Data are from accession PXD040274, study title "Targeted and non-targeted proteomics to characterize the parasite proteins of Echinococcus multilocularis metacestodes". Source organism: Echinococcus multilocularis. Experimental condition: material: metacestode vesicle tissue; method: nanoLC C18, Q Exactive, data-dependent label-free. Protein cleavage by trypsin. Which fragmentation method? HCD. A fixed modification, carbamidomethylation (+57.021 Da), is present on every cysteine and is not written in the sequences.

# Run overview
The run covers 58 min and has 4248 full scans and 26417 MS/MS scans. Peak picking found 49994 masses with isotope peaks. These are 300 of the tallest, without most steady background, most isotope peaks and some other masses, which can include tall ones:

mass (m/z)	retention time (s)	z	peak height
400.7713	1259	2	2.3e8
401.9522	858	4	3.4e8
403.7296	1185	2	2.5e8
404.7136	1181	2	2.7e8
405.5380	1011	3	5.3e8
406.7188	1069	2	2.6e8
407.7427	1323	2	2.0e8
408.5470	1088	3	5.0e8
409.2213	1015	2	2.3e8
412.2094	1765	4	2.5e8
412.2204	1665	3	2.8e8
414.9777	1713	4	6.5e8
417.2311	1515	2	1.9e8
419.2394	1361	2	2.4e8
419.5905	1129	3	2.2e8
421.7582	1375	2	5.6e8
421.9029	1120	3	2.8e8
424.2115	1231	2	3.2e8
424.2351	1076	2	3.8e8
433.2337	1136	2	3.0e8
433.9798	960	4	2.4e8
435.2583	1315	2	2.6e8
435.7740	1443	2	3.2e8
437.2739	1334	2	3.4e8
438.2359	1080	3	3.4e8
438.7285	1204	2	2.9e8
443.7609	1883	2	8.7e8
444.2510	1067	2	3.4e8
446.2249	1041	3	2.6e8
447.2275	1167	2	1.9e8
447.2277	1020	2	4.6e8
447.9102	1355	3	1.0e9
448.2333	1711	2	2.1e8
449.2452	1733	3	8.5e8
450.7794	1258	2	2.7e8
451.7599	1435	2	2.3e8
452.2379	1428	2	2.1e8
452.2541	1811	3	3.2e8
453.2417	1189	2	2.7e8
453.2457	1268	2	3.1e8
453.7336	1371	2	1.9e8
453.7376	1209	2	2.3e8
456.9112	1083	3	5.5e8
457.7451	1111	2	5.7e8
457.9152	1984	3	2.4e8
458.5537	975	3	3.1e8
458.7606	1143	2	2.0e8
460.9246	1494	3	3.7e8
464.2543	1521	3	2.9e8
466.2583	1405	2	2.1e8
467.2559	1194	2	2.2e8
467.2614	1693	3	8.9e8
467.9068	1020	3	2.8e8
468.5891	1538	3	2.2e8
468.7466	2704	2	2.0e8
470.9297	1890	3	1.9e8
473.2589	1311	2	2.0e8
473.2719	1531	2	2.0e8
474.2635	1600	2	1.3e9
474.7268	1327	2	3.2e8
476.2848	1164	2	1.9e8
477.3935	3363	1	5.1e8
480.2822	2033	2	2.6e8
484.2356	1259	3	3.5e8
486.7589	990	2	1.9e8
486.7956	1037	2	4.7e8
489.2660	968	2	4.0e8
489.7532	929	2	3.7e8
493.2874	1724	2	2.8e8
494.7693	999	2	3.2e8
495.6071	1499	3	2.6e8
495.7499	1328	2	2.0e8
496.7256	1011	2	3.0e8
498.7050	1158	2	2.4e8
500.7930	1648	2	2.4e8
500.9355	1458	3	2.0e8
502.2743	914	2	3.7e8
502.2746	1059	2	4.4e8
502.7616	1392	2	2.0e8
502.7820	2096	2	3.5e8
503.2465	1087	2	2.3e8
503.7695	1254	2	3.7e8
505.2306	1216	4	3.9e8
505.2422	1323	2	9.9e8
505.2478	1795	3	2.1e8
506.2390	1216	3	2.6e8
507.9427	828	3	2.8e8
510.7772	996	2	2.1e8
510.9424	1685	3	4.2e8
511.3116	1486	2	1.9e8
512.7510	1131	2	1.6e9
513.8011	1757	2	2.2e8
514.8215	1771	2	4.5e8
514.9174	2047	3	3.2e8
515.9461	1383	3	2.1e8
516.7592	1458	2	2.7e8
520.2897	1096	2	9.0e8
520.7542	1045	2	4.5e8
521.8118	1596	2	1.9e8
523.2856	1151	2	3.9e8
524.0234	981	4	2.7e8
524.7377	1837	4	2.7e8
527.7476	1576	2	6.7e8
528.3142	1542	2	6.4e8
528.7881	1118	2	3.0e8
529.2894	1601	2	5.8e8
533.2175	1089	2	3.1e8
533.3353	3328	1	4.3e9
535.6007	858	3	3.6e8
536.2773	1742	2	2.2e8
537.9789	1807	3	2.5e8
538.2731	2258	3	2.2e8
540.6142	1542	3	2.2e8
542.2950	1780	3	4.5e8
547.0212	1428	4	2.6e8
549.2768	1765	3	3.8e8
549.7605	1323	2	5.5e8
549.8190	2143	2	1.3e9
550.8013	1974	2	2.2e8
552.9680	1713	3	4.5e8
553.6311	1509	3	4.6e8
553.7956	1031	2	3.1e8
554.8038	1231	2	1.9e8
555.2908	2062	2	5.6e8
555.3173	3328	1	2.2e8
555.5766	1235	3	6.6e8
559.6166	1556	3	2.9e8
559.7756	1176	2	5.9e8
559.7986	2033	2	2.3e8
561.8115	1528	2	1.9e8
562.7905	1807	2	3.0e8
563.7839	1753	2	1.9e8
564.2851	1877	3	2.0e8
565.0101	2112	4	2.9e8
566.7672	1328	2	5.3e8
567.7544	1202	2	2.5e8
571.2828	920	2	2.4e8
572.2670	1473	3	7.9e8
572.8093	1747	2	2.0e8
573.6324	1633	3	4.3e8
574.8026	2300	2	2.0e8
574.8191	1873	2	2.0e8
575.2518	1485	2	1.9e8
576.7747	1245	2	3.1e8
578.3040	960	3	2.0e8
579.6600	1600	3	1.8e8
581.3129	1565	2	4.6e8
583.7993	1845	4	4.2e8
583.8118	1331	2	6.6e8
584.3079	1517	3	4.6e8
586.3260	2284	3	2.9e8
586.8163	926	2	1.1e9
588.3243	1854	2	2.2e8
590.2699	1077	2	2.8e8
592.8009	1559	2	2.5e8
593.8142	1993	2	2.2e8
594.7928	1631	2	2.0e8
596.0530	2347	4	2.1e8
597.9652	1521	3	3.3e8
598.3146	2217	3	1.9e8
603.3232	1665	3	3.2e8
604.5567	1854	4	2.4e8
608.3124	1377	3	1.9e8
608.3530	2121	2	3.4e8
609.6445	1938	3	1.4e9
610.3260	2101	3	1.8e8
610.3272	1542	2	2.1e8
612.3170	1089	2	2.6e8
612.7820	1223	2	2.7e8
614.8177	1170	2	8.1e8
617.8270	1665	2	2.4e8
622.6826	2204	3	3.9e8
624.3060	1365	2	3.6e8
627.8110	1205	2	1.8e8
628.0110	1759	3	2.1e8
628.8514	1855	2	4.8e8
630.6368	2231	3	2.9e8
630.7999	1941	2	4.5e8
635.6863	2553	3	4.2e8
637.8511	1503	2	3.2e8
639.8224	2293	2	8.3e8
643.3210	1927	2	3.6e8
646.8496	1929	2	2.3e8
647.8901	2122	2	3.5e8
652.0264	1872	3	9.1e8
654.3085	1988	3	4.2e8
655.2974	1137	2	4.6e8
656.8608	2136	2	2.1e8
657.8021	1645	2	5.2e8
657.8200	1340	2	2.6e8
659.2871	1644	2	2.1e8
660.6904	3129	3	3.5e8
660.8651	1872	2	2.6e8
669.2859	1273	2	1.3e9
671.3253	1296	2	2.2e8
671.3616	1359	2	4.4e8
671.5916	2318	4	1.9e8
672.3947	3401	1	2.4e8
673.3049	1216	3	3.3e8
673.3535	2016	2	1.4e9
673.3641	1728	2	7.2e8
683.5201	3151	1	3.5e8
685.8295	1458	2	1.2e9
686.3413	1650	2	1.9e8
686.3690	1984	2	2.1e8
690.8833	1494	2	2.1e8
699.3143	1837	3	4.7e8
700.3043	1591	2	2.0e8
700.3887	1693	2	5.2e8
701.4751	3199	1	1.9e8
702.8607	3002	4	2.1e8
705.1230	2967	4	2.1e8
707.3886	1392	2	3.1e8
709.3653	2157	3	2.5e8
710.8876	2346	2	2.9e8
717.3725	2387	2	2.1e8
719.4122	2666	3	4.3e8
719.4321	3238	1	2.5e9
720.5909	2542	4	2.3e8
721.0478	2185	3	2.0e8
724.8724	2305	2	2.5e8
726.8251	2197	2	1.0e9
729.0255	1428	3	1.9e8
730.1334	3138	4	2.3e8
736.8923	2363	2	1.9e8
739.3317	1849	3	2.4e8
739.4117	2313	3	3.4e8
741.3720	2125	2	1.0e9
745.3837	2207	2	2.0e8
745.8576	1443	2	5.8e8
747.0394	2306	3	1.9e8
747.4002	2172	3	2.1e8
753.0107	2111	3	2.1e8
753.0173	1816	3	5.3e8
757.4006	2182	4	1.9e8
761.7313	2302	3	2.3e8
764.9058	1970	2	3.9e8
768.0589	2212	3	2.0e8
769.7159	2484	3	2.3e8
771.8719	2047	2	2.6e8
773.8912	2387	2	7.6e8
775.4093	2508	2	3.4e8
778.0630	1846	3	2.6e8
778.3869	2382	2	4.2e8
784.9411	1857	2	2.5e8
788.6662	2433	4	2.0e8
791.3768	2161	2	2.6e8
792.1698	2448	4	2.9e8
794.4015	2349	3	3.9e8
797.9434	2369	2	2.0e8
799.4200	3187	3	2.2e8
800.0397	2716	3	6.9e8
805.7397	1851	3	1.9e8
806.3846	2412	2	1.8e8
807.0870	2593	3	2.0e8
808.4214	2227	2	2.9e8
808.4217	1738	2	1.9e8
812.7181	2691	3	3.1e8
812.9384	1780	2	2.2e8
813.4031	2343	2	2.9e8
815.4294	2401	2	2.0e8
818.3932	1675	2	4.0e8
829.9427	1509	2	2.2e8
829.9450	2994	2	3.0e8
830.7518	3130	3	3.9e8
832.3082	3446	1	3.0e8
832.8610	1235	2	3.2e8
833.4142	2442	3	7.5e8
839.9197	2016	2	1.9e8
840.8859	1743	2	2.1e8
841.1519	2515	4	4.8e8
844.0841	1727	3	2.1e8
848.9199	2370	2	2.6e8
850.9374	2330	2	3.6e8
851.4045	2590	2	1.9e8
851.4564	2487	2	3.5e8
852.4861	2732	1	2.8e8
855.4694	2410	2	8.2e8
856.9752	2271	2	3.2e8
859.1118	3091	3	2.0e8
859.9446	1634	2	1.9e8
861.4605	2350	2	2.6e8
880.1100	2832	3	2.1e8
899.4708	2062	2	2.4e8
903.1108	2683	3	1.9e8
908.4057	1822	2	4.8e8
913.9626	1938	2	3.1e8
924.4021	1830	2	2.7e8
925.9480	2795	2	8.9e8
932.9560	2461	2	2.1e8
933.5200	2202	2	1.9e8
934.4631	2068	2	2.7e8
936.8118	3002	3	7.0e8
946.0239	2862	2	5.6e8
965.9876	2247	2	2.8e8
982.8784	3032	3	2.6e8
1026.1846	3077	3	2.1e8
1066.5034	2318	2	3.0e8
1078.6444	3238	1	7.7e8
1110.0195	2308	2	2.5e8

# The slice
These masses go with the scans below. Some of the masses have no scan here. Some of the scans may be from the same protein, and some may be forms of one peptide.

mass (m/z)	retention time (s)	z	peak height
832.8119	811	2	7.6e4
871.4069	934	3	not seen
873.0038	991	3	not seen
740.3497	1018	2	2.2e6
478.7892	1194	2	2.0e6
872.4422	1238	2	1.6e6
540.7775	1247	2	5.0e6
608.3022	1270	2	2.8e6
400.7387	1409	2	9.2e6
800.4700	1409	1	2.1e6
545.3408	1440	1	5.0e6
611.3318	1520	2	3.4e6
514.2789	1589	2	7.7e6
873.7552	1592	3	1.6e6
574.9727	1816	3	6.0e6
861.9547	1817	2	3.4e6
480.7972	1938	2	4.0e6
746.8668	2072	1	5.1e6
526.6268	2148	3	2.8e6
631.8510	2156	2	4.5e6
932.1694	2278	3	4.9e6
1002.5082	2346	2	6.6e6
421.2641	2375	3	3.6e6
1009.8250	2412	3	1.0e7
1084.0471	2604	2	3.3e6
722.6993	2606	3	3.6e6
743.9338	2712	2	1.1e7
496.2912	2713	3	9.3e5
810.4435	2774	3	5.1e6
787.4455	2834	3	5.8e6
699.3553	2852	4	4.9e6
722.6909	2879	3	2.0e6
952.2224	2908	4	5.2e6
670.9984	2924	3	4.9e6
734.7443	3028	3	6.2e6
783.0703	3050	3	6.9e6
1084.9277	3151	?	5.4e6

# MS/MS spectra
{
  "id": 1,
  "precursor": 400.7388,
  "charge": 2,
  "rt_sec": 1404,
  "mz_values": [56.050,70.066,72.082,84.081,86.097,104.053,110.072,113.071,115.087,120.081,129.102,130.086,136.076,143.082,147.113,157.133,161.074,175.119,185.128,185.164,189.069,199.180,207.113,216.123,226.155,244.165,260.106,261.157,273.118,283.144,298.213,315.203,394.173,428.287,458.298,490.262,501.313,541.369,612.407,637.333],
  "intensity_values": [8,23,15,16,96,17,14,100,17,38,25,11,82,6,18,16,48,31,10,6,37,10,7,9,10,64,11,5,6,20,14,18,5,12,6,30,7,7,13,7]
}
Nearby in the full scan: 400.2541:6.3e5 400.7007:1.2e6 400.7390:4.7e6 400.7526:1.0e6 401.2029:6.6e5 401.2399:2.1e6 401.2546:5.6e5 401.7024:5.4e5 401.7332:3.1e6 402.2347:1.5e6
What each peak is:
  147.113 y1
  244.165 y2
  315.203 y3
  428.287 y4
  541.369 y5
  612.407 y6
  189.069 b2
  260.106 b3
  129.102 y1-H2O
  130.086 y1-NH3
  226.155 y2-H2O
  161.074 a2
  157.133 internal AI-CO
  185.128 internal AI
  298.213 internal AII
  70.066 immonium P
  84.081 immonium K-NH3
  86.097 immonium L/I
  104.053 immonium M
Plausible peptides:
* GMAIIAPK	firm, 99%

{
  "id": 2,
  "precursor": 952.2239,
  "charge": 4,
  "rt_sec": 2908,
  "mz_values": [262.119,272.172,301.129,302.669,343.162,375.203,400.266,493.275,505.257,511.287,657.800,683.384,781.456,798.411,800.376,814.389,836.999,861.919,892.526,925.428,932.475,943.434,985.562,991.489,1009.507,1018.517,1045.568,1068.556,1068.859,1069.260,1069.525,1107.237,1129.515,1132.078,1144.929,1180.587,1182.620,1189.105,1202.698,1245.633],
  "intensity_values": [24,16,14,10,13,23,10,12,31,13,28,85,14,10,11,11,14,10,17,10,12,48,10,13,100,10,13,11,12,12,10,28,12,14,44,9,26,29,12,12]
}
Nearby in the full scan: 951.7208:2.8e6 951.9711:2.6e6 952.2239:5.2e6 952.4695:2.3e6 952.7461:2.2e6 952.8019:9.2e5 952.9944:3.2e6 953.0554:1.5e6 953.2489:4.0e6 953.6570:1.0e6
What each peak is:
  272.172 y2
  400.266 y3
  683.384 y6
  798.411 y7
  1009.507 y9
  505.257 y9^2
  861.919 y15^2
  1018.517 y18^2
  1132.078 y21^2
  1189.105 y22^2
  1245.633 y23^2
  1069.525 y29^3
  511.287 b6
  814.389 b9
  943.434 b10
  1129.515 b11
  991.489 y9-H2O
  1180.587 y22-NH3^2
  493.275 b6-H2O
  925.428 b10-H2O
  262.119 internal NF
  301.129 internal WN
  375.203 internal NFL
Plausible peptides:
* TPGAALSSEEWNALNGAVSLLHDSNFLPNDGPEKPR isolated at M+2	good, 90%

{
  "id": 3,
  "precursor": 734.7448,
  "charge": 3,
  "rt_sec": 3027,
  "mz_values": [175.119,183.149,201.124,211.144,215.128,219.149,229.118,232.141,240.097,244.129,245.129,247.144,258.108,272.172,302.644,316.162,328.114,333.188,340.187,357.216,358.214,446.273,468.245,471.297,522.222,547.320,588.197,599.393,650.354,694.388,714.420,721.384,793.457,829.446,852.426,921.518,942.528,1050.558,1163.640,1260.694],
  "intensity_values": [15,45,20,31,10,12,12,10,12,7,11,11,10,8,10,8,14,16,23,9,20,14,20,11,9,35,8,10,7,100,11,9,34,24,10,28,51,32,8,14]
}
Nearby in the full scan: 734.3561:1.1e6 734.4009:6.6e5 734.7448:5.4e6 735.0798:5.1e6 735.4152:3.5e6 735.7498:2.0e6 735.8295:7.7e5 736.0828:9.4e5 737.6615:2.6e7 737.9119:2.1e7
What each peak is:
  175.119 y1
  232.141 y2
  333.188 y3
  446.273 y4
  547.320 y5
  694.388 y6
  793.457 y7
  921.518 y8
  1050.558 y9
  1163.640 y10
  1260.694 y11
  229.118 b2
  829.446 b7
  942.528 b8
  316.162 y3-NH3
  215.128 y4-NH3^2
  201.124 a2
  183.149 internal LP-CO
  211.144 internal LP
  219.149 internal VF-CO
  240.097 internal EQ-H2O
  244.129 internal DK
  245.129 internal PF
  247.144 internal VF
  258.108 internal EQ
  340.187 internal PIE
  357.216 internal LDK
  358.214 internal PFL
  468.245 internal PIEQ
  471.297 internal PFLL
Plausible peptides:
* DLDKPFLLPIEQVFTITGR	firm, 99%

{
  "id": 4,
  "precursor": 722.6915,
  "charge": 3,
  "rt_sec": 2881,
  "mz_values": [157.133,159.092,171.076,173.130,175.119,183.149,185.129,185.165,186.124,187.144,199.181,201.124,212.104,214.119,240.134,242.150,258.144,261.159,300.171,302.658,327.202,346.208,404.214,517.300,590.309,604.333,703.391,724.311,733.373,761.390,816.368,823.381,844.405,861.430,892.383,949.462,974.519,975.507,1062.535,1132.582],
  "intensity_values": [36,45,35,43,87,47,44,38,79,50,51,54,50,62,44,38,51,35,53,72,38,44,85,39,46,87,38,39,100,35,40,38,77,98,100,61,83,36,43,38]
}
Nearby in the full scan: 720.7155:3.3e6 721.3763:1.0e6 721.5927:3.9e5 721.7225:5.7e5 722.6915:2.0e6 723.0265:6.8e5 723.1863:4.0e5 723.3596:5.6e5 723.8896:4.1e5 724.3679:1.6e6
What each peak is:
  404.214 y4
  517.300 y5
  604.333 y6
  733.373 y7
  861.430 y8
  974.519 y9
  1132.582 y11
  816.368 b9
  258.144 y2-H2O
  844.405 y8-NH3
  212.104 b3-H2O
  242.150 internal LGA
Plausible peptides:
* AASTGDLEAFASALQESLGAEK	good, 90%

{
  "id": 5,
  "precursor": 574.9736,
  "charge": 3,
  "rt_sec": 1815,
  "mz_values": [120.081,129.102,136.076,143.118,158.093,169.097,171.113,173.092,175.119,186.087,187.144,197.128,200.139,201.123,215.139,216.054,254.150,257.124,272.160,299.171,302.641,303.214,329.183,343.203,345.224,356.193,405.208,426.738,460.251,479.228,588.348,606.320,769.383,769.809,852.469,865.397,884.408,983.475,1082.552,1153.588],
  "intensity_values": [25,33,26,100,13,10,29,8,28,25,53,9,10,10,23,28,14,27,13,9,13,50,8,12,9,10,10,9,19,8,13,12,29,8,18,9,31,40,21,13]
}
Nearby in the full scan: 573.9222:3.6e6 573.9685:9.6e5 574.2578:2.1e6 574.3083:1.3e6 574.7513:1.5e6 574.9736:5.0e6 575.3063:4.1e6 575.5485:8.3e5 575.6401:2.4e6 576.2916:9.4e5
What each peak is:
  175.119 y1
  303.214 y2
  606.320 y5
  769.383 y6
  884.408 y7
  983.475 y8
  1082.552 y9
  1153.588 y10
  171.113 b2
  272.160 b3
  158.093 y1-NH3
  254.150 b3-H2O
  143.118 a2
  186.087 internal NA
  187.144 internal IT-CO
  197.128 internal IT-H2O
  215.139 internal IT
  257.124 internal NAA
  299.171 internal INA
  329.183 internal TIN
  356.193 internal NAAV
  136.076 immonium Y
Plausible peptides:
* GITINAAVVDYSTDKR	firm, 99%

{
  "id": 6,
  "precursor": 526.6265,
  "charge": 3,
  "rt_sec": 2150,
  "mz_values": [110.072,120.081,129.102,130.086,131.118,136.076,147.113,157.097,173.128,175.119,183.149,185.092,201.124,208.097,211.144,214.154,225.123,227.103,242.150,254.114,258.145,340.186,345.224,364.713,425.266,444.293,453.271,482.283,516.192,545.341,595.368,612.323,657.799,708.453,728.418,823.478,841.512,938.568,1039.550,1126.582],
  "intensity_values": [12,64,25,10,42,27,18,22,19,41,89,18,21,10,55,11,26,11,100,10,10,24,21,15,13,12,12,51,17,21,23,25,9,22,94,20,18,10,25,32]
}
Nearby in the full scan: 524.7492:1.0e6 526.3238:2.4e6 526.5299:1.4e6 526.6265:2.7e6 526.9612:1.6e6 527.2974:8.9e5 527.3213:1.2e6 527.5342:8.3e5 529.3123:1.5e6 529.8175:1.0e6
What each peak is:
  175.119 y1
  425.266 y3
  482.283 y4
  595.368 y5
  708.453 y6
  823.478 y7
  1039.550 y9
  1126.582 y10
  612.323 y11^2
  242.150 b2
  225.123 b2-NH3
  214.154 a2
  516.192 internal PSSED
  110.072 immonium H
Plausible peptides:
* LQIPSSEDLIGHIR	firm, 99%

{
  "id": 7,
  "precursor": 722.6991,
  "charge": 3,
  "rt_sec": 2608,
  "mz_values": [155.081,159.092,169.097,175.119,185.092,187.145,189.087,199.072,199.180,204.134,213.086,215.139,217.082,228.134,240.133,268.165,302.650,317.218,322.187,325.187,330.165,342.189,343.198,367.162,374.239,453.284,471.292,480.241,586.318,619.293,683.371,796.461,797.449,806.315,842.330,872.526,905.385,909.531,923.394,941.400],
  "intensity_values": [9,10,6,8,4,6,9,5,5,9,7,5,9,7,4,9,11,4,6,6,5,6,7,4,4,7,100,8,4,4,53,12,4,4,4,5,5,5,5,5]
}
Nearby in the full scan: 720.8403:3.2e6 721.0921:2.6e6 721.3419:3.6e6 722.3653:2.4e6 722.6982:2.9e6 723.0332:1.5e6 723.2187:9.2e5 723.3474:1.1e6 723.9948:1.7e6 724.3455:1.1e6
What each peak is:
  204.134 y2
  317.218 y3
  374.239 y4
  471.292 y5
  586.318 y6
  683.371 y7
  342.189 y7^2
  796.461 y8
  909.531 y9
  189.087 b2
  842.330 b9
  941.400 b10
  923.394 b10-H2O
  155.081 internal PG
  185.092 internal PD-CO
  199.072 internal SE-H2O
  213.086 internal PD
  217.082 internal SE
  228.134 internal GLG
  268.165 internal PGL
  325.187 internal PGLG
  330.165 internal SEL
  343.198 internal GVVS
  367.162 internal PDPG
  480.241 internal PDPGL
Plausible peptides:
* STGSTMGYGVVSELLPDPGLGK isolated at M+1	firm, 99%

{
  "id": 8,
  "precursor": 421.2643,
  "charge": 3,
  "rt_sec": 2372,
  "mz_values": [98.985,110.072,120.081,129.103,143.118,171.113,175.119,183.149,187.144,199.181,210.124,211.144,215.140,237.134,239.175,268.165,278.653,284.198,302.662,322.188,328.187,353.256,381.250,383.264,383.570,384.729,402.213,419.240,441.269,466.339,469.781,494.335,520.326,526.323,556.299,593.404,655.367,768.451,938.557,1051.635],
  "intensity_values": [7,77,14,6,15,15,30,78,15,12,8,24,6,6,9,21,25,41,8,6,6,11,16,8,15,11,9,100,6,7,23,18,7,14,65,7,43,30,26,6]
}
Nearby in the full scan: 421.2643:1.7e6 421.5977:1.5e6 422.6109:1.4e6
What each peak is:
  175.119 y1
  322.188 y2
  419.240 y3
  210.124 y3^2
  556.299 y4
  278.653 y4^2
  655.367 y5
  328.187 y5^2
  768.451 y6
  384.729 y6^2
  441.269 y7^2
  938.557 y8
  469.781 y8^2
  1051.635 y9
  526.323 y9^2
  383.570 y10^3
  211.144 b2
  381.250 b4
  494.335 b5
  402.213 y3-NH3
  183.149 a2
  353.256 a4
  466.339 a5
  143.118 internal LG-CO
  171.113 internal LG
  237.134 internal VH
  268.165 internal PLG
  284.198 internal LGL
  383.264 internal GLLV
  593.404 internal PLGLLV
  110.072 immonium H
  120.081 immonium F
Plausible peptides:
* LPLGLLVHPFR	firm, 99%

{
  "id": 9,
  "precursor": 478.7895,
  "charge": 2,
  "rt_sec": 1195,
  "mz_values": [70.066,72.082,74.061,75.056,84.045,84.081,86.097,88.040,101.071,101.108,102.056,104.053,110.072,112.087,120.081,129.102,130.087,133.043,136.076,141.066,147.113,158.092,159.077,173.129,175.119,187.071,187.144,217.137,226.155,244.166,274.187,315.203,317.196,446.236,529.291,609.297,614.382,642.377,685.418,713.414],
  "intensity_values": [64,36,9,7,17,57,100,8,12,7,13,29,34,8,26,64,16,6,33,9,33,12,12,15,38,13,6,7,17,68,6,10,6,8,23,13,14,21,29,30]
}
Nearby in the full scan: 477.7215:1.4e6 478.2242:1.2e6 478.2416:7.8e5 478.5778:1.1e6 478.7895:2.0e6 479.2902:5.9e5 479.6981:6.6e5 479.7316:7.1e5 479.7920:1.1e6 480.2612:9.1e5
Compared with scan 1, this peptide measures about 156.10 Da heavier. The peaks in common include that scan's y1, y2 and y3.
What each peak is:
  147.113 y1
  244.166 y2
  315.203 y3
  529.291 b5
  642.377 b6
  713.414 b7
  129.102 y1-H2O
  130.087 y1-NH3
  226.155 y2-H2O
  614.382 a6
  685.418 a7
  70.066 immonium P
  84.081 immonium K-NH3
  86.097 immonium L/I
  101.108 immonium K
  104.053 immonium M
  112.087 immonium R-NH3
Plausible peptides:
* RGMAIIAPK	firm, 99%

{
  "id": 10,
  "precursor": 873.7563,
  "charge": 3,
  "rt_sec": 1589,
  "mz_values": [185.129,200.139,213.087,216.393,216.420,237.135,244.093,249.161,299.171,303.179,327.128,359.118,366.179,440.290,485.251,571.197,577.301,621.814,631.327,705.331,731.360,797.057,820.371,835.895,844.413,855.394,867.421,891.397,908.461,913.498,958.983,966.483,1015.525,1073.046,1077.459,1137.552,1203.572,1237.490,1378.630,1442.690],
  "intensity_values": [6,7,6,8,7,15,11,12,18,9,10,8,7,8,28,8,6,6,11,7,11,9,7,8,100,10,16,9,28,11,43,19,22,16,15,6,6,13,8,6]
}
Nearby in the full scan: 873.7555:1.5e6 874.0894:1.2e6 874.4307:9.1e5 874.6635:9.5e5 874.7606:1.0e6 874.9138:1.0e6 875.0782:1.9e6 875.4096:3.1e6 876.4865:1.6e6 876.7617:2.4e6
What each peak is:
  485.251 y3
  855.394 y7
  631.327 y10^2
  731.360 y12^2
  844.413 y14^2
  908.461 y15^2
  958.983 y16^2
  1015.525 y17^2
  1073.046 y18^2
  1137.552 y19^2
  966.483 b17^2
  835.895 y14-NH3^2
  213.087 b2-H2O
  327.128 b3-H2O
  571.197 b5-H2O
  867.421 precursor-H2O^3
  244.093 internal NE
  359.118 internal NED
  440.290 internal LTKP
Plausible peptides:
* ETNEDLTKPEAEHLRPASDFYR isolated at M+1	firm, 99%

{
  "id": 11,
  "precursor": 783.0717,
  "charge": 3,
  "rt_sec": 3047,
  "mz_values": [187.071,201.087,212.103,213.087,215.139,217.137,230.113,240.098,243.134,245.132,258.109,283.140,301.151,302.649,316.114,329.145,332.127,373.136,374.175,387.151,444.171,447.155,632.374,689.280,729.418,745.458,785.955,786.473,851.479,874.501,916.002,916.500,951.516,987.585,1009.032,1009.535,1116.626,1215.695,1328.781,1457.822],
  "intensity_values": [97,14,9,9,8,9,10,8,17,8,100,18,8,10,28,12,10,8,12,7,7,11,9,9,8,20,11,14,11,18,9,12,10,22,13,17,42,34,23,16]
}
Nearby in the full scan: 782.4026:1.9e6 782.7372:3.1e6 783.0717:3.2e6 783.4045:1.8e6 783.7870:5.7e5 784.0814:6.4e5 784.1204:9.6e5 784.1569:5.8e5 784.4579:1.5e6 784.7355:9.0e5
What each peak is:
  632.374 y5
  745.458 y6
  874.501 y7
  987.585 y8
  1116.626 y9
  1215.695 y10
  1328.781 y11
  1457.822 y12
  729.418 y12^2
  785.955 y13^2
  851.479 y14^2
  916.002 y15^2
  951.516 y16^2
  1009.032 y17^2
  187.071 b2
  258.109 b3
  329.145 b4
  444.171 b5
  240.098 b3-H2O
  230.113 a3
  301.151 a4
  201.087 internal AE
  215.139 internal TL
  217.137 internal ML-CO
  243.134 internal LE
  245.132 internal ML
  316.114 internal DAE
  332.127 internal AEM
  373.136 internal DAAD
  374.175 internal EML
  387.151 internal ADAE
  447.155 internal DAEM
  916.500 y15^2 isotope
  1009.535 y17^2 isotope
Plausible peptides:
* ADAADAEMLELVELEIRDTLK isolated at M+2	firm, 99%

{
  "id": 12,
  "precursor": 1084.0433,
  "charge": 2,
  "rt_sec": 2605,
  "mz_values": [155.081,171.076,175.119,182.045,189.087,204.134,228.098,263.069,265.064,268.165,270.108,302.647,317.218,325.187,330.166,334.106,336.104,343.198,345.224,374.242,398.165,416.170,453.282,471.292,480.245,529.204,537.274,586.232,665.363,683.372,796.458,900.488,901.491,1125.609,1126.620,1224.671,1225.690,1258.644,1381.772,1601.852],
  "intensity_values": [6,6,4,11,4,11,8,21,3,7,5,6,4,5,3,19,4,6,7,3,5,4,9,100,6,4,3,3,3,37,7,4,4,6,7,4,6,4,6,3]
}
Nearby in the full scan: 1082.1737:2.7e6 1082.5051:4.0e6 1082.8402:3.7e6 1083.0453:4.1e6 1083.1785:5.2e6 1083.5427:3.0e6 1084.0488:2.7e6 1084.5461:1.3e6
What each peak is:
  204.134 y2
  317.218 y3
  374.242 y4
  471.292 y5
  683.372 y7
  796.458 y8
  1125.609 y11
  1224.671 y12
  189.087 b2
  665.363 y7-H2O
  171.076 b2-H2O
  228.098 b3-H2O
  155.081 internal PG
  268.165 internal PGL
  270.108 internal DPG
  325.187 internal PGLG
  330.166 internal SEL
  343.198 internal GVVS
  480.245 internal PDPGL
  1126.620 y11 isotope
Plausible peptides:
* STGSTMGYGVVSELLPDPGLGK isolated at M+2	good, 90%

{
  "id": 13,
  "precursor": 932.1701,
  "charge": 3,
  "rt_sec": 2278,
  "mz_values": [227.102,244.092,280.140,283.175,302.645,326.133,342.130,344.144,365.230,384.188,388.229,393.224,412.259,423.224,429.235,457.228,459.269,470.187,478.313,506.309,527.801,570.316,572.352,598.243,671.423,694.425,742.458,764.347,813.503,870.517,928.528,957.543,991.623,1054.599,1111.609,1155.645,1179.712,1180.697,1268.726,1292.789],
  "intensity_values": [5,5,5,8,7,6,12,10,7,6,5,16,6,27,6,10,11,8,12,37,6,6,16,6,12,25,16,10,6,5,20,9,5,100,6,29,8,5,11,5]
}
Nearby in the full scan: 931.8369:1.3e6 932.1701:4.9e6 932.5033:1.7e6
What each peak is:
  388.229 y3
  459.269 y4
  572.352 y5
  671.423 y6
  742.458 y7
  870.517 y8
  957.543 y9
  1054.599 y10
  527.801 y10^2
  1155.645 y11
  1268.726 y12
  393.224 b4
  506.309 b5
  813.503 b8
  928.528 b9
  365.230 a4
  478.313 a5
  227.102 internal PE
  244.092 internal DQ
  280.140 internal AAH
  342.130 internal DPE
  384.188 internal PSQA
  412.259 internal QAVI
  423.224 internal PPID
  470.187 internal PEDQ
  598.243 internal PEDQQ
Plausible peptides:
* LAAHLPPIDPEDQQLTPSQAVIANVR isolated at M+1	firm, 98%

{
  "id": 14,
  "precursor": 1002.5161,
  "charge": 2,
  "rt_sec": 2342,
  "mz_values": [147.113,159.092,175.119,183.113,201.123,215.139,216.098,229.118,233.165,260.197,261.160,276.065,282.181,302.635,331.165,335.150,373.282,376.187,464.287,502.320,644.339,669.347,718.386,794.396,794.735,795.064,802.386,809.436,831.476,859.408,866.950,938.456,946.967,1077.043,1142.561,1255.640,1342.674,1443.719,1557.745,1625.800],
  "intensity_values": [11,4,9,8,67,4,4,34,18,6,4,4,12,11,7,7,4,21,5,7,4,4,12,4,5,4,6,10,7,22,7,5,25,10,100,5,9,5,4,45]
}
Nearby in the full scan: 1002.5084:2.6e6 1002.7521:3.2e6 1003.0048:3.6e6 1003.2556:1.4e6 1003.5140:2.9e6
What each peak is:
  175.119 y1
  335.150 y2
  802.386 y7
  859.408 y8
  1142.561 y11
  1255.640 y12
  1342.674 y13
  1443.719 y14
  201.123 b2
  183.113 b2-H2O
  282.181 b3-H2O
  644.339 b6-H2O
  216.098 internal NT
Plausible peptides:
* VTVFNTSIPSVGPGALECR	firm, 99%

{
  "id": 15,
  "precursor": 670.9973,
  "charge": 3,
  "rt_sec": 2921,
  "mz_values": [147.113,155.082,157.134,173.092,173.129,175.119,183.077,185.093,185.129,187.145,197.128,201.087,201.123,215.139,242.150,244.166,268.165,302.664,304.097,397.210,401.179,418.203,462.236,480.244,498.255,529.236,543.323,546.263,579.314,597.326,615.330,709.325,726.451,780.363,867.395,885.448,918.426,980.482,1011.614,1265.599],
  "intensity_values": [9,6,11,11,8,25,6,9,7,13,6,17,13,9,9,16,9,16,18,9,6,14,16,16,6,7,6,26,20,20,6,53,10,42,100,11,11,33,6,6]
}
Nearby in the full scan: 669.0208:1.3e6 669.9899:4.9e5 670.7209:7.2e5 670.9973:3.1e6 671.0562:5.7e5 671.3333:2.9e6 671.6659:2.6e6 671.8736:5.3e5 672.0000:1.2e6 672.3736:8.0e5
What each peak is:
  175.119 y1
  418.203 y3
  546.263 y4
  709.325 y5
  780.363 y6
  867.395 y7
  980.482 y8
  1265.599 y11
  201.087 b2
  615.330 b6
  918.426 b9
  401.179 y3-NH3
  529.236 y4-NH3
  183.077 b2-H2O
  397.210 b4-H2O
  498.255 b5-H2O
  597.326 b6-H2O
  173.092 a2
  157.134 internal AL-CO
  173.129 internal TV-CO
  185.129 internal AL
  187.145 internal LT-CO
  197.128 internal LT-H2O
  201.123 internal TV
  215.139 internal LT
  304.097 internal MGD
Plausible peptides:
* EALTTVMGDILSAYQNER	firm, 99%

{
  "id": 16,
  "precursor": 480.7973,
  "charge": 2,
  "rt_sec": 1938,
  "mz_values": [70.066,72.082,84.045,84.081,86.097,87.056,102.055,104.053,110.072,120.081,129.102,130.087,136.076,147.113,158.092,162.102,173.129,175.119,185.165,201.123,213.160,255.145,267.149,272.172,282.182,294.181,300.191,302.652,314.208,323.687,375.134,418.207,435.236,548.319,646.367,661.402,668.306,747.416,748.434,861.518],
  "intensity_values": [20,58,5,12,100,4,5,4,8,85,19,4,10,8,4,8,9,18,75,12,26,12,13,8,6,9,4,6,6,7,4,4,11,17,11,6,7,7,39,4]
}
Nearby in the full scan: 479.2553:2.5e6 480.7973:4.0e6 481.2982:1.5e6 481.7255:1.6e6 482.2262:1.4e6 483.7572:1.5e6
What each peak is:
  175.119 y1
  272.172 y2
  435.236 y3
  548.319 y4
  661.402 y5
  748.434 y6
  861.518 y7
  213.160 b2
  300.191 b3
  158.092 y1-NH3
  255.145 y2-NH3
  418.207 y3-NH3
  282.182 b3-H2O
  185.165 a2
  173.129 internal LS-CO
  201.123 internal LS
  314.208 internal LSL
  70.066 immonium P
  72.082 immonium V
  86.097 immonium L/I
  136.076 immonium Y
Plausible peptides:
* VLSLIYPR	firm, 99%

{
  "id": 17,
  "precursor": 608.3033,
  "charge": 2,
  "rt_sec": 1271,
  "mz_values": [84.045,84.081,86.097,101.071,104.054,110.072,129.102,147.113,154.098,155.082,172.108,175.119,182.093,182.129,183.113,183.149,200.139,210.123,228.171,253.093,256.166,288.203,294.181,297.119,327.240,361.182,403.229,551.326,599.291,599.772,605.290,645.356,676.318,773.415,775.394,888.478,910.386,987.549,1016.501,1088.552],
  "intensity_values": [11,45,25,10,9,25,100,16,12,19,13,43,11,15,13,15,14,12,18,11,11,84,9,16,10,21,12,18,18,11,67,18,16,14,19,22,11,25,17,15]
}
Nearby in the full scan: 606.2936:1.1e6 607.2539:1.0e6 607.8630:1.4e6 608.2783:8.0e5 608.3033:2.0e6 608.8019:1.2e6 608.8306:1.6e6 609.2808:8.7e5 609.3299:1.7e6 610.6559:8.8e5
What each peak is:
  175.119 y1
  288.203 y2
  403.229 y3
  645.356 y5
  773.415 y6
  1016.501 y8
  182.093 b2-H2O
  297.119 b3-NH3
  910.386 b8-H2O
  101.071 a1
  172.108 a2
  599.291 precursor-H2O^2
  84.045 immonium E-H2O
  86.097 immonium L/I
Plausible peptides:
* QANEQELDLR	firm, 99%

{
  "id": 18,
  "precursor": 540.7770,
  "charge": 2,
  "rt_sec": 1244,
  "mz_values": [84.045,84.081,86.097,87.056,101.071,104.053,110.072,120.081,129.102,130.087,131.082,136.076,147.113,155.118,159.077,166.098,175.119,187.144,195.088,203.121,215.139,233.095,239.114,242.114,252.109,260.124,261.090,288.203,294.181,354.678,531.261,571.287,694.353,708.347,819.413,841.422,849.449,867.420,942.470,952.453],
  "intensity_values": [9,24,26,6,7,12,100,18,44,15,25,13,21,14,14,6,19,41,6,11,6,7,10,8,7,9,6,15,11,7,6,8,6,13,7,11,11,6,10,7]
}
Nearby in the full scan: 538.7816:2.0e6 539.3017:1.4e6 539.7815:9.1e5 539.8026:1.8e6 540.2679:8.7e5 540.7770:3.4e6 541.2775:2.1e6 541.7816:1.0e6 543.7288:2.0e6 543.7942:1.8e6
What each peak is:
  147.113 y1
  294.181 y2
  571.287 y4
  708.347 y5
  354.678 y5^2
  159.077 b2
  260.124 b3
  129.102 y1-H2O
  130.087 y1-NH3
  242.114 b3-H2O
  131.082 a2
  187.144 internal TI-CO
  215.139 internal TI
  252.109 internal HN
  84.081 immonium K-NH3
  86.097 immonium L/I
  87.056 immonium N
  110.072 immonium H
  120.081 immonium F
  136.076 immonium Y
Plausible peptides:
* SATIHNYFK	firm, 99%

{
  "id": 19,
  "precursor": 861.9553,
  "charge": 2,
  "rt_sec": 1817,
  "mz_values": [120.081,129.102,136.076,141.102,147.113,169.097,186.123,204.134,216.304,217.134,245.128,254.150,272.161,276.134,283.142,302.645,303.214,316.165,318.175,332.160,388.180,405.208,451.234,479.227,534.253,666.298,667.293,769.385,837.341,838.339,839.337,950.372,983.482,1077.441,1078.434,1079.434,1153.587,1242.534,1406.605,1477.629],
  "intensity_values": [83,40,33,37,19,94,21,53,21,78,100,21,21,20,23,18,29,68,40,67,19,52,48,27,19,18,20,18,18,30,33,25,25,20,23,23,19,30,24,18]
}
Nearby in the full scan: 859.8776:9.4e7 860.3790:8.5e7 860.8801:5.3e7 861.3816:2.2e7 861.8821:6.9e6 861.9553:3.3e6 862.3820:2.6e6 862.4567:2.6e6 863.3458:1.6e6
The same neutral mass as scan 5, at another charge and at about the same time. The peaks in common include that scan's b3, y2, y6, y8 and y10.
What each peak is:
  303.214 y2
  769.385 y6
  983.482 y8
  1153.587 y10
  272.161 b3
  254.150 b3-H2O
  136.076 immonium Y
Plausible peptides:
* GITINAAVVDYSTDKR	good, 90%

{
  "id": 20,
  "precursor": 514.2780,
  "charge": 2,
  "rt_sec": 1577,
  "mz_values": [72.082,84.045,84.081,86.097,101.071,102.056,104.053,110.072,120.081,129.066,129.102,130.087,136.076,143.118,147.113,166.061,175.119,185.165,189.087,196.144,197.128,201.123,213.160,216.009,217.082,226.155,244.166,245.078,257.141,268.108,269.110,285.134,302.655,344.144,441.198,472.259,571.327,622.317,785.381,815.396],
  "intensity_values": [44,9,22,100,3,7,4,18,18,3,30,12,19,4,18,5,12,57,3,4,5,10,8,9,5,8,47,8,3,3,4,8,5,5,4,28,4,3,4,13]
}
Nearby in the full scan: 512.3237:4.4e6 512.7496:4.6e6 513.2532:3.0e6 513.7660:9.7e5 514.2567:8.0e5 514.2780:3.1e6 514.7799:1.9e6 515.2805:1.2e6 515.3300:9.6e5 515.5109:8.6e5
What each peak is:
  147.113 y1
  244.166 y2
  472.259 y4
  571.327 y5
  815.396 y7
  213.160 b2
  129.102 y1-H2O
  130.087 y1-NH3
  226.155 y2-H2O
  185.165 a2
  197.128 internal VP
  217.082 internal DE-CO
  245.078 internal DE
  344.144 internal DEV
  441.198 internal DEVP
  72.082 immonium V
  84.045 immonium E-H2O
  84.081 immonium K-NH3
  86.097 immonium L/I
  102.056 immonium E
  104.053 immonium M
Plausible peptides:
* VIDEVPMPK	firm, 99%

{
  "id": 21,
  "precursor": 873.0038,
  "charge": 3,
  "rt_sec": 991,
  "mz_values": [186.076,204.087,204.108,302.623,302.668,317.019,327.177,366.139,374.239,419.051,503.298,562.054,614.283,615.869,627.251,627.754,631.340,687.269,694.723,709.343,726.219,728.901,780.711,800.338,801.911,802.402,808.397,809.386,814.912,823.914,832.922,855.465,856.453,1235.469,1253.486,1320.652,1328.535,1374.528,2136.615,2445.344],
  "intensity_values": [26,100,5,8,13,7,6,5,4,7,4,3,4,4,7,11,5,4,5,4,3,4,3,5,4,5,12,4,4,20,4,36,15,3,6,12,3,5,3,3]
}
What each peak is: none made
Plausible peptides: unknown

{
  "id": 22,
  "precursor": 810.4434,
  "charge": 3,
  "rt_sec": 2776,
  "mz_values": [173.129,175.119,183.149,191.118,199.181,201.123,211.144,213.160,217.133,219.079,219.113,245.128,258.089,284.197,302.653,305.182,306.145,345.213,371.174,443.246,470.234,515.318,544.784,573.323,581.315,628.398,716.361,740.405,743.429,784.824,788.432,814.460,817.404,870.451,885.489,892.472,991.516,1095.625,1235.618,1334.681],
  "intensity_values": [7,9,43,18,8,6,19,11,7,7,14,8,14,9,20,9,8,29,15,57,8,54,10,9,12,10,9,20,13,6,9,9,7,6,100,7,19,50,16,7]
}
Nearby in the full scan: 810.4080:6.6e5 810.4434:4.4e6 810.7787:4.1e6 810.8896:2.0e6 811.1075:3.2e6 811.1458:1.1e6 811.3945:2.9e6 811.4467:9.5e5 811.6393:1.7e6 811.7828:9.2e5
What each peak is:
  305.182 y3
  515.318 y5
  628.398 y6
  788.432 y7
  885.489 y8
  443.246 y8^2
  1095.625 y10
  219.113 b2
  306.145 b3
  991.516 b9
  544.784 b10^2
  1235.618 b11
  1334.681 b12
  201.123 y4-NH3^2
  892.472 b16-H2O^2
  191.118 a2
  183.149 internal PL-CO
  211.144 internal PL
  217.133 internal PF-CO
  245.128 internal PF
  258.089 internal PC
  371.174 internal LPC
  581.315 internal PLPCL
Plausible peptides:
* FASLSLKDEPFVPLPCLPLTGK	firm, 99%
Probable co-eluting peptide: VLAMEPNGGYDAMNDRYVDMIAAGIIDPTK (4+), giving b2 213.160, b3 284.197, y3 345.213, y5 573.323, y7 743.429

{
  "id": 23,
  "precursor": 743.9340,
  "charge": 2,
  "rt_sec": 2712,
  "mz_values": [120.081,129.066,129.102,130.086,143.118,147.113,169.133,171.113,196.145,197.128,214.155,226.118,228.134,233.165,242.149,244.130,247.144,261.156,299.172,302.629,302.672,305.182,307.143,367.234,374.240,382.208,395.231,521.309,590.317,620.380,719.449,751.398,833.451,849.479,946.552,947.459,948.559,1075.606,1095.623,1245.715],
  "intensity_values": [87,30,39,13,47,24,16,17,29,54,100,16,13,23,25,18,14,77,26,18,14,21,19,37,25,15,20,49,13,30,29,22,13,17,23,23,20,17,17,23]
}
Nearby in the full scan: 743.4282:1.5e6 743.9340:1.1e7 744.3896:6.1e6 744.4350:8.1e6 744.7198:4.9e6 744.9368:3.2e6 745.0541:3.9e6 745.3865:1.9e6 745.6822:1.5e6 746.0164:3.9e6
What each peak is:
  147.113 y1
  261.156 y2
  374.240 y3
  521.309 y4
  620.380 y5
  719.449 y6
  1075.606 y9
  1245.715 y11
  242.149 b2
  299.172 b3
  129.102 y1-H2O
  130.086 y1-NH3
  244.130 y2-NH3
  395.231 b4-NH3
  751.398 b7-NH3
  849.479 b8-H2O
  948.559 b9-H2O
  1095.623 b10-H2O
  214.155 a2
  143.118 internal IG-CO
  171.113 internal IG
  228.134 internal NI
  247.144 internal VF
  120.081 immonium F
Plausible peptides:
* QIGIENIVVFINK	firm, 99%

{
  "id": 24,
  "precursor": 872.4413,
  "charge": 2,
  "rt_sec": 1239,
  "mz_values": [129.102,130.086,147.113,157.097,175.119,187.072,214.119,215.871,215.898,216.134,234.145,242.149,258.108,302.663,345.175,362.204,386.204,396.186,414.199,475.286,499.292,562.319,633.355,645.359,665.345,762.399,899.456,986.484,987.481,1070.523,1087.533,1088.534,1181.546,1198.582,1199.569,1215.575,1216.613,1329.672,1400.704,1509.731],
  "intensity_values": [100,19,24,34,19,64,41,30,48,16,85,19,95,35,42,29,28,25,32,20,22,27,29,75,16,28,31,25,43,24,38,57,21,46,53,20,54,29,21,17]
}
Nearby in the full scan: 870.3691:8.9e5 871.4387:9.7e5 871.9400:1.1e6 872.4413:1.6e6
What each peak is:
  147.113 y1
  234.145 y2
  362.204 y3
  475.286 y4
  562.319 y5
  633.355 y6
  762.399 y7
  899.456 y8
  986.484 y9
  1087.533 y10
  1329.672 y12
  665.345 y12^2
  1400.704 y13
  157.097 b2
  214.119 b3
  414.199 b5
  1181.546 b12
  1509.731 b15
  130.086 y1-NH3
  216.134 y2-H2O
  345.175 y3-NH3
  1070.523 y10-NH3
  1198.582 y11-H2O
  1199.569 y11-NH3
  396.186 b5-H2O
  129.102 a2
  386.204 a5
  187.072 internal GE
  242.149 internal LQ
  258.108 internal GEA
  987.481 y9 isotope
  1088.534 y10 isotope
Plausible peptides:
* GVGEAIQ(+0.98)TSHEASLQSK isolated at M+1	good, 85%

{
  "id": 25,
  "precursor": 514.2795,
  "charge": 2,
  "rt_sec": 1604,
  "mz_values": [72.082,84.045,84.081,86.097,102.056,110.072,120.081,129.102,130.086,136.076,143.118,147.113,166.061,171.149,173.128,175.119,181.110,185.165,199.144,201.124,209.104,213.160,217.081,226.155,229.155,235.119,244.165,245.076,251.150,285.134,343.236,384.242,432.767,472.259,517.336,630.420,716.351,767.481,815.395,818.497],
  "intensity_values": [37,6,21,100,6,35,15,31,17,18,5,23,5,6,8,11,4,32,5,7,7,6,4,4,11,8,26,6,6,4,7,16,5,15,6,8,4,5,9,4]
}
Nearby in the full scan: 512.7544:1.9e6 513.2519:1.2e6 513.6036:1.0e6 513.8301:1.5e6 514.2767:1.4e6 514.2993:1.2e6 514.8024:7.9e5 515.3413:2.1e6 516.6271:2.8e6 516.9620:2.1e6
The same precursor as scan 20 and at about the same time. Recurring here: scan 20's b2, y1, y2, y4 and y7.
What each peak is:
  147.113 y1
  244.165 y2
  472.259 y4
  815.395 y7
  213.160 b2
  129.102 y1-H2O
  130.086 y1-NH3
  226.155 y2-H2O
  185.165 a2
  217.081 internal DE-CO
  245.076 internal DE
  72.082 immonium V
  84.045 immonium E-H2O
  84.081 immonium K-NH3
  86.097 immonium L/I
  102.056 immonium E
Plausible peptides:
* VIDEVPMPK	firm, 99%

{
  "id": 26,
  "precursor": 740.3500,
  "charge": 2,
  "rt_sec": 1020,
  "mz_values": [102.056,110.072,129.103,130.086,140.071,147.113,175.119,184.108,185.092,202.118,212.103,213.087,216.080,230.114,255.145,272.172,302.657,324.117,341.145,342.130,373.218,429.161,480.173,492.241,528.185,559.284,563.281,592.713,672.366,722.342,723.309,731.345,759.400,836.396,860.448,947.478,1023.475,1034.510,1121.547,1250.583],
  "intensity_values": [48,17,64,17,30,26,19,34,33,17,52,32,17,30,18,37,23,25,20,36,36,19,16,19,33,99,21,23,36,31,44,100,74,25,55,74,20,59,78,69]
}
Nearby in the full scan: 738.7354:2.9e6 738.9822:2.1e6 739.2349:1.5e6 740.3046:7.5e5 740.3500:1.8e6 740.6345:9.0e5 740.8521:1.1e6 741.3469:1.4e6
What each peak is:
  175.119 y1
  272.172 y2
  373.218 y3
  559.284 y5
  672.366 y6
  759.400 y7
  860.448 y8
  947.478 y9
  1034.510 y10
  1121.547 y11
  1250.583 y12
  230.114 b2
  255.145 y2-NH3
  212.103 b2-H2O
  213.087 b2-NH3
  341.145 b3-H2O
  342.130 b3-NH3
  429.161 b4-NH3
  202.118 a2
  731.345 precursor-H2O^2
  102.056 immonium E
Plausible peptides:
* QTESSSTSIGETPR	firm, 99%

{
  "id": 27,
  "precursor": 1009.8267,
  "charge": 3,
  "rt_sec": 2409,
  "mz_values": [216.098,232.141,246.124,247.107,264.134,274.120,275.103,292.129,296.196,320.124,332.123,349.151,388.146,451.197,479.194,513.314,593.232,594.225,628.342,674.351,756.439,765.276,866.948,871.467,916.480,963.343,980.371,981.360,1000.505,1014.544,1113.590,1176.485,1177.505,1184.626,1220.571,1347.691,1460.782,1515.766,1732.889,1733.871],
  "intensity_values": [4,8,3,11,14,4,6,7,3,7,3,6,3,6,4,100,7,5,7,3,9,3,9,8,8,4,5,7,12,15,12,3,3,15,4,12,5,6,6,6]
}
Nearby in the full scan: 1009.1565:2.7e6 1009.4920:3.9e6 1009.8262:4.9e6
What each peak is:
  232.141 y2
  513.314 y5
  628.342 y6
  756.439 y7
  871.467 y8
  1000.505 y9
  1113.590 y10
  1184.626 y11
  1347.691 y12
  674.351 y12^2
  1460.782 y13
  1732.889 y17
  866.948 y17^2
  916.480 y18^2
  1014.544 y20^2
  292.129 b2
  349.151 b3
  274.120 b2-H2O
  275.103 b2-NH3
  332.123 b3-NH3
  479.194 b4-NH3
  593.232 b5-H2O
  594.225 b5-NH3
  980.371 b9-H2O
  981.360 b9-NH3
  264.134 a2
  216.098 internal NT
  296.196 internal PVV
  320.124 internal GFD
  388.146 internal GDNT
Plausible peptides:
* QYGFDGDNTPVVGGSALYALEDKDPAIGR isolated at M+2	firm, 99%

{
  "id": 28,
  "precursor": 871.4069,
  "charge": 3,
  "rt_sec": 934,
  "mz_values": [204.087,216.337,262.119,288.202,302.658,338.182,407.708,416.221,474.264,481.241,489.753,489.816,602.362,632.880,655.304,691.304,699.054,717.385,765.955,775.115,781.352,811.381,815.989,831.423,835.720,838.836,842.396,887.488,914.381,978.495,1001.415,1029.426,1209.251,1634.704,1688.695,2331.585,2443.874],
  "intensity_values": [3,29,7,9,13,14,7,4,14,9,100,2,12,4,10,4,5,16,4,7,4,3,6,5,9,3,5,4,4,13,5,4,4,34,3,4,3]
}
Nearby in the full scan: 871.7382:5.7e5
What each peak is: none made
Plausible peptides: no peptide assigned

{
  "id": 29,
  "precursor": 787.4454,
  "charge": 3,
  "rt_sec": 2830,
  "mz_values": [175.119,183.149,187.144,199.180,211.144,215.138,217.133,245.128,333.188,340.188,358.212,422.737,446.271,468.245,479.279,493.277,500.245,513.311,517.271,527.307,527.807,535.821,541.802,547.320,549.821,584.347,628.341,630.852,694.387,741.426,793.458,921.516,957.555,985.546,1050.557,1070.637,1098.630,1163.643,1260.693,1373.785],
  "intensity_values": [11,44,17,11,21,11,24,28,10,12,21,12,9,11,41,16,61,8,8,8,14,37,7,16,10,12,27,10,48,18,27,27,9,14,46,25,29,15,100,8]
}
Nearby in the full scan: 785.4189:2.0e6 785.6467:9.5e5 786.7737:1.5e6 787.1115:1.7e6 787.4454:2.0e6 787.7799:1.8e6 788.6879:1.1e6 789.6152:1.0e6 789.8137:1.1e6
What each peak is:
  175.119 y1
  333.188 y3
  446.271 y4
  547.320 y5
  694.387 y6
  793.458 y7
  921.516 y8
  1050.557 y9
  1163.643 y10
  1260.693 y11
  630.852 y11^2
  1373.785 y12
  500.245 b4
  628.341 b5
  985.546 b8
  493.277 b8^2
  1098.630 b9
  549.821 b9^2
  517.271 y9-NH3^2
  957.555 a8
  1070.637 a9
  183.149 internal LP-CO
  187.144 internal TI-CO
  211.144 internal LP
  215.138 internal TI
  217.133 internal PF-CO
  245.128 internal PF
  340.188 internal PIE
  358.212 internal PFL
  468.245 internal PIEQ
Plausible peptides:
* RDLDKPFLLPIEQVFTITGR isolated at M+2	firm, 99%

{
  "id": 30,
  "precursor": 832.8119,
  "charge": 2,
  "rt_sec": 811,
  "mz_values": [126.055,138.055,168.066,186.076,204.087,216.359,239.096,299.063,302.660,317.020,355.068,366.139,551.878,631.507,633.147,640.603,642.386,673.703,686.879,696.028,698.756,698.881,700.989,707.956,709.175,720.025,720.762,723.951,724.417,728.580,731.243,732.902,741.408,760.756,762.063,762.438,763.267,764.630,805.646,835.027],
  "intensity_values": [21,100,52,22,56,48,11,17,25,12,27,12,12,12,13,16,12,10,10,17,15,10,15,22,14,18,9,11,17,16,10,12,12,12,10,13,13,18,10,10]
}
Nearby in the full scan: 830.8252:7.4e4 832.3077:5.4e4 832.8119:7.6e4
What each peak is: none made
Plausible peptides: none found

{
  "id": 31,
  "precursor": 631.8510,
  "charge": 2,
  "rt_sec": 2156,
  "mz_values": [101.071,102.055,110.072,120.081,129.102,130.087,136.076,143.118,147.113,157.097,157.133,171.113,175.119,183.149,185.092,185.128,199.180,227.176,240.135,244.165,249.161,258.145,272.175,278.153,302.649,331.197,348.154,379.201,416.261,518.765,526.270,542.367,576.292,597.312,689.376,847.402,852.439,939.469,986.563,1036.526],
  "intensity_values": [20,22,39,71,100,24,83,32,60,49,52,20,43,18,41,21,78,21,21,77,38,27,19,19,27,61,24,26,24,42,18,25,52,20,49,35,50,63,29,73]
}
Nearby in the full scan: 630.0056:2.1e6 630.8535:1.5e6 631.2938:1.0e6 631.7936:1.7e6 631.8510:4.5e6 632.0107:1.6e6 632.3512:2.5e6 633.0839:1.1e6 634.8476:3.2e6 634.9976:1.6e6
What each peak is:
  175.119 y1
  416.261 y4
  576.292 y5
  689.376 y6
  852.439 y7
  939.469 y8
  1036.526 y9
  518.765 y9^2
  227.176 b2
  199.180 a2
  348.154 internal PSY
  136.076 immonium Y
Plausible peptides:
* LLPSYLCGALR	firm, 99%

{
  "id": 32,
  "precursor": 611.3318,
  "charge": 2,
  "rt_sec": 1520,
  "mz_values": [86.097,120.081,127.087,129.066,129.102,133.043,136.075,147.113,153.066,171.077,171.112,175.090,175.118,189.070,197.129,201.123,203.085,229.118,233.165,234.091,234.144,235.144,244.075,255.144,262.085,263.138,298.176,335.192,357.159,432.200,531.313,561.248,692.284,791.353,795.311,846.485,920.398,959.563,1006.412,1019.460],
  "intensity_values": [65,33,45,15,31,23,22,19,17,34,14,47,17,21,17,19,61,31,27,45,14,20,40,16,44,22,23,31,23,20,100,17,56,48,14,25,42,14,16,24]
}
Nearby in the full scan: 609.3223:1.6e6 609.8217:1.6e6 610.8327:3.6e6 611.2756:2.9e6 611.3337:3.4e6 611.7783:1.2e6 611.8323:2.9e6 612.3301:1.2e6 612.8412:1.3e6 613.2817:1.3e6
What each peak is:
  147.113 y1
  234.144 y2
  335.192 y3
  531.313 y5
  846.485 y8
  262.085 b2
  129.102 y1-H2O
  244.075 b2-H2O
  357.159 b3-H2O
  133.043 a1
  234.091 a2
  298.176 internal PVT
  86.097 immonium L/I
Plausible peptides:
* CTLTTIPVTSK isolated at M+1	firm, 99%

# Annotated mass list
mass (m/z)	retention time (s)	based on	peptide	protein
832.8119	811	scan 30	no label	-
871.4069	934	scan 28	no label	-
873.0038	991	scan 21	no label	-
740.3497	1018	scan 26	QTESSSTSIGETPR	Adhesion regulating molecule 1 (A0A068Y5M1)
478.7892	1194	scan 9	RGMAIIAPK	Elongation factor Tu (A0A087VY79)
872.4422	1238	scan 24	GVGEAIQ(+0.98)TSHEASLQSK isolated at M+1	Uncharacterized protein (A0A068YCA1)
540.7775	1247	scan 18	SATIHNYFK	Elongation factor Tu (A0A087VY79)
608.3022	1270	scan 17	QANEQELDLR	Uncharacterized protein (A0A068YCA1)
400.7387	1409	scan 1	GMAIIAPK	Elongation factor Tu (A0A087VY79)
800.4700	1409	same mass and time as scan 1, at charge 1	GMAIIAPK	Elongation factor Tu (A0A087VY79)
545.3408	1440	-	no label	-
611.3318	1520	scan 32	CTLTTIPVTSK isolated at M+1	Protein transport protein Sec24B (A0A068Y7W0)
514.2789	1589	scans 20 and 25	VIDEVPMPK	Elongation factor Tu (A0A087VY79)
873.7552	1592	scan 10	ETNEDLTKPEAEHLRPASDFYR isolated at M+1	Protein transport protein Sec24B (A0A068Y7W0)
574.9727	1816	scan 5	GITINAAVVDYSTDKR	Elongation factor Tu (A0A087VY79)
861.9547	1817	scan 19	GITINAAVVDYSTDKR	Elongation factor Tu (A0A087VY79)
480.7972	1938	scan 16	VLSLIYPR	Protein transport protein Sec24B (A0A068Y7W0)
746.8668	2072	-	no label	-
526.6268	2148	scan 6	LQIPSSEDLIGHIR	Uncharacterized protein (A0A068YCA1)
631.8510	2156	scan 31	LLPSYLCGALR	Protein transport protein Sec24B (A0A068Y7W0)
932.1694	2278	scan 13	LAAHLPPIDPEDQQLTPSQAVIANVR isolated at M+1	Adhesion regulating molecule 1 (A0A068Y5M1)
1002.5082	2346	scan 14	VTVFNTSIPSVGPGALECR	Protein transport protein Sec24B (A0A068Y7W0)
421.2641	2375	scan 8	LPLGLLVHPFR	Protein transport protein Sec24B (A0A068Y7W0)
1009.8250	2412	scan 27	QYGFDGDNTPVVGGSALYALEDKDPAIGR isolated at M+2	Elongation factor Tu (A0A087VY79)
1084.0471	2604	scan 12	STGSTMGYGVVSELLPDPGLGK isolated at M+2	Elongation factor Tu (A0A087VY79)
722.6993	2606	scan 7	STGSTMGYGVVSELLPDPGLGK isolated at M+1	Elongation factor Tu (A0A087VY79)
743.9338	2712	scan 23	QIGIENIVVFINK	Elongation factor Tu (A0A087VY79)
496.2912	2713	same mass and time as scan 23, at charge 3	QIGIENIVVFINK	Elongation factor Tu (A0A087VY79)
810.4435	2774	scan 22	FASLSLKDEPFVPLPCLPLTGK	Protein transport protein Sec24B (A0A068Y7W0)
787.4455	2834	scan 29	RDLDKPFLLPIEQVFTITGR isolated at M+2	Elongation factor Tu (A0A087VY79)
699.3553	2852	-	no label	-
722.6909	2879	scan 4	AASTGDLEAFASALQESLGAEK	Adhesion regulating molecule 1 (A0A068Y5M1)
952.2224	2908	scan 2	TPGAALSSEEWNALNGAVSLLHDSNFLPNDGPEKPR isolated at M+2	Protein transport protein Sec24B (A0A068Y7W0)
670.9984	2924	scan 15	EALTTVMGDILSAYQNER	Protein transport protein Sec24B (A0A068Y7W0)
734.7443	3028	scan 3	DLDKPFLLPIEQVFTITGR	Elongation factor Tu (A0A087VY79)
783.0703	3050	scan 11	ADAADAEMLELVELEIRDTLK isolated at M+2	Elongation factor Tu (A0A087VY79)
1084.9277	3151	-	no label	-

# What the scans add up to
- Scans 1, 3, 5, 7, 9, 11, 12, 18, 19, 20, 23, 25, 27 and 29: 11 peptides of Elongation factor Tu (EmuJ_000102600, A0A087VY79). These scans cover residues 98-113, 163-225, 234-262, 327-344 and 417-438 of its 441 residues.
- Scans 2, 8, 10, 14, 15, 16, 22, 31 and 32: 9 peptides of Protein transport protein Sec24B (EmuJ_000818400, A0A068Y7W0). These scans cover residues 376-411, 428-438, 445-455, 673-713, 884-901, 920-930, 960-967 and 990-1011 of its 1136 residues.
- Scans 4, 13 and 26: 3 peptides of Adhesion regulating molecule 1 (A0A068Y5M1). These scans cover residues 293-318, 354-375 and 377-390 of its 412 residues.
- Scans 6, 17 and 24: 3 peptides of Uncharacterized protein (EmuJ_000990200, A0A068YCA1). These scans cover residues 262-271, 338-351 and 694-710 of its 742 residues.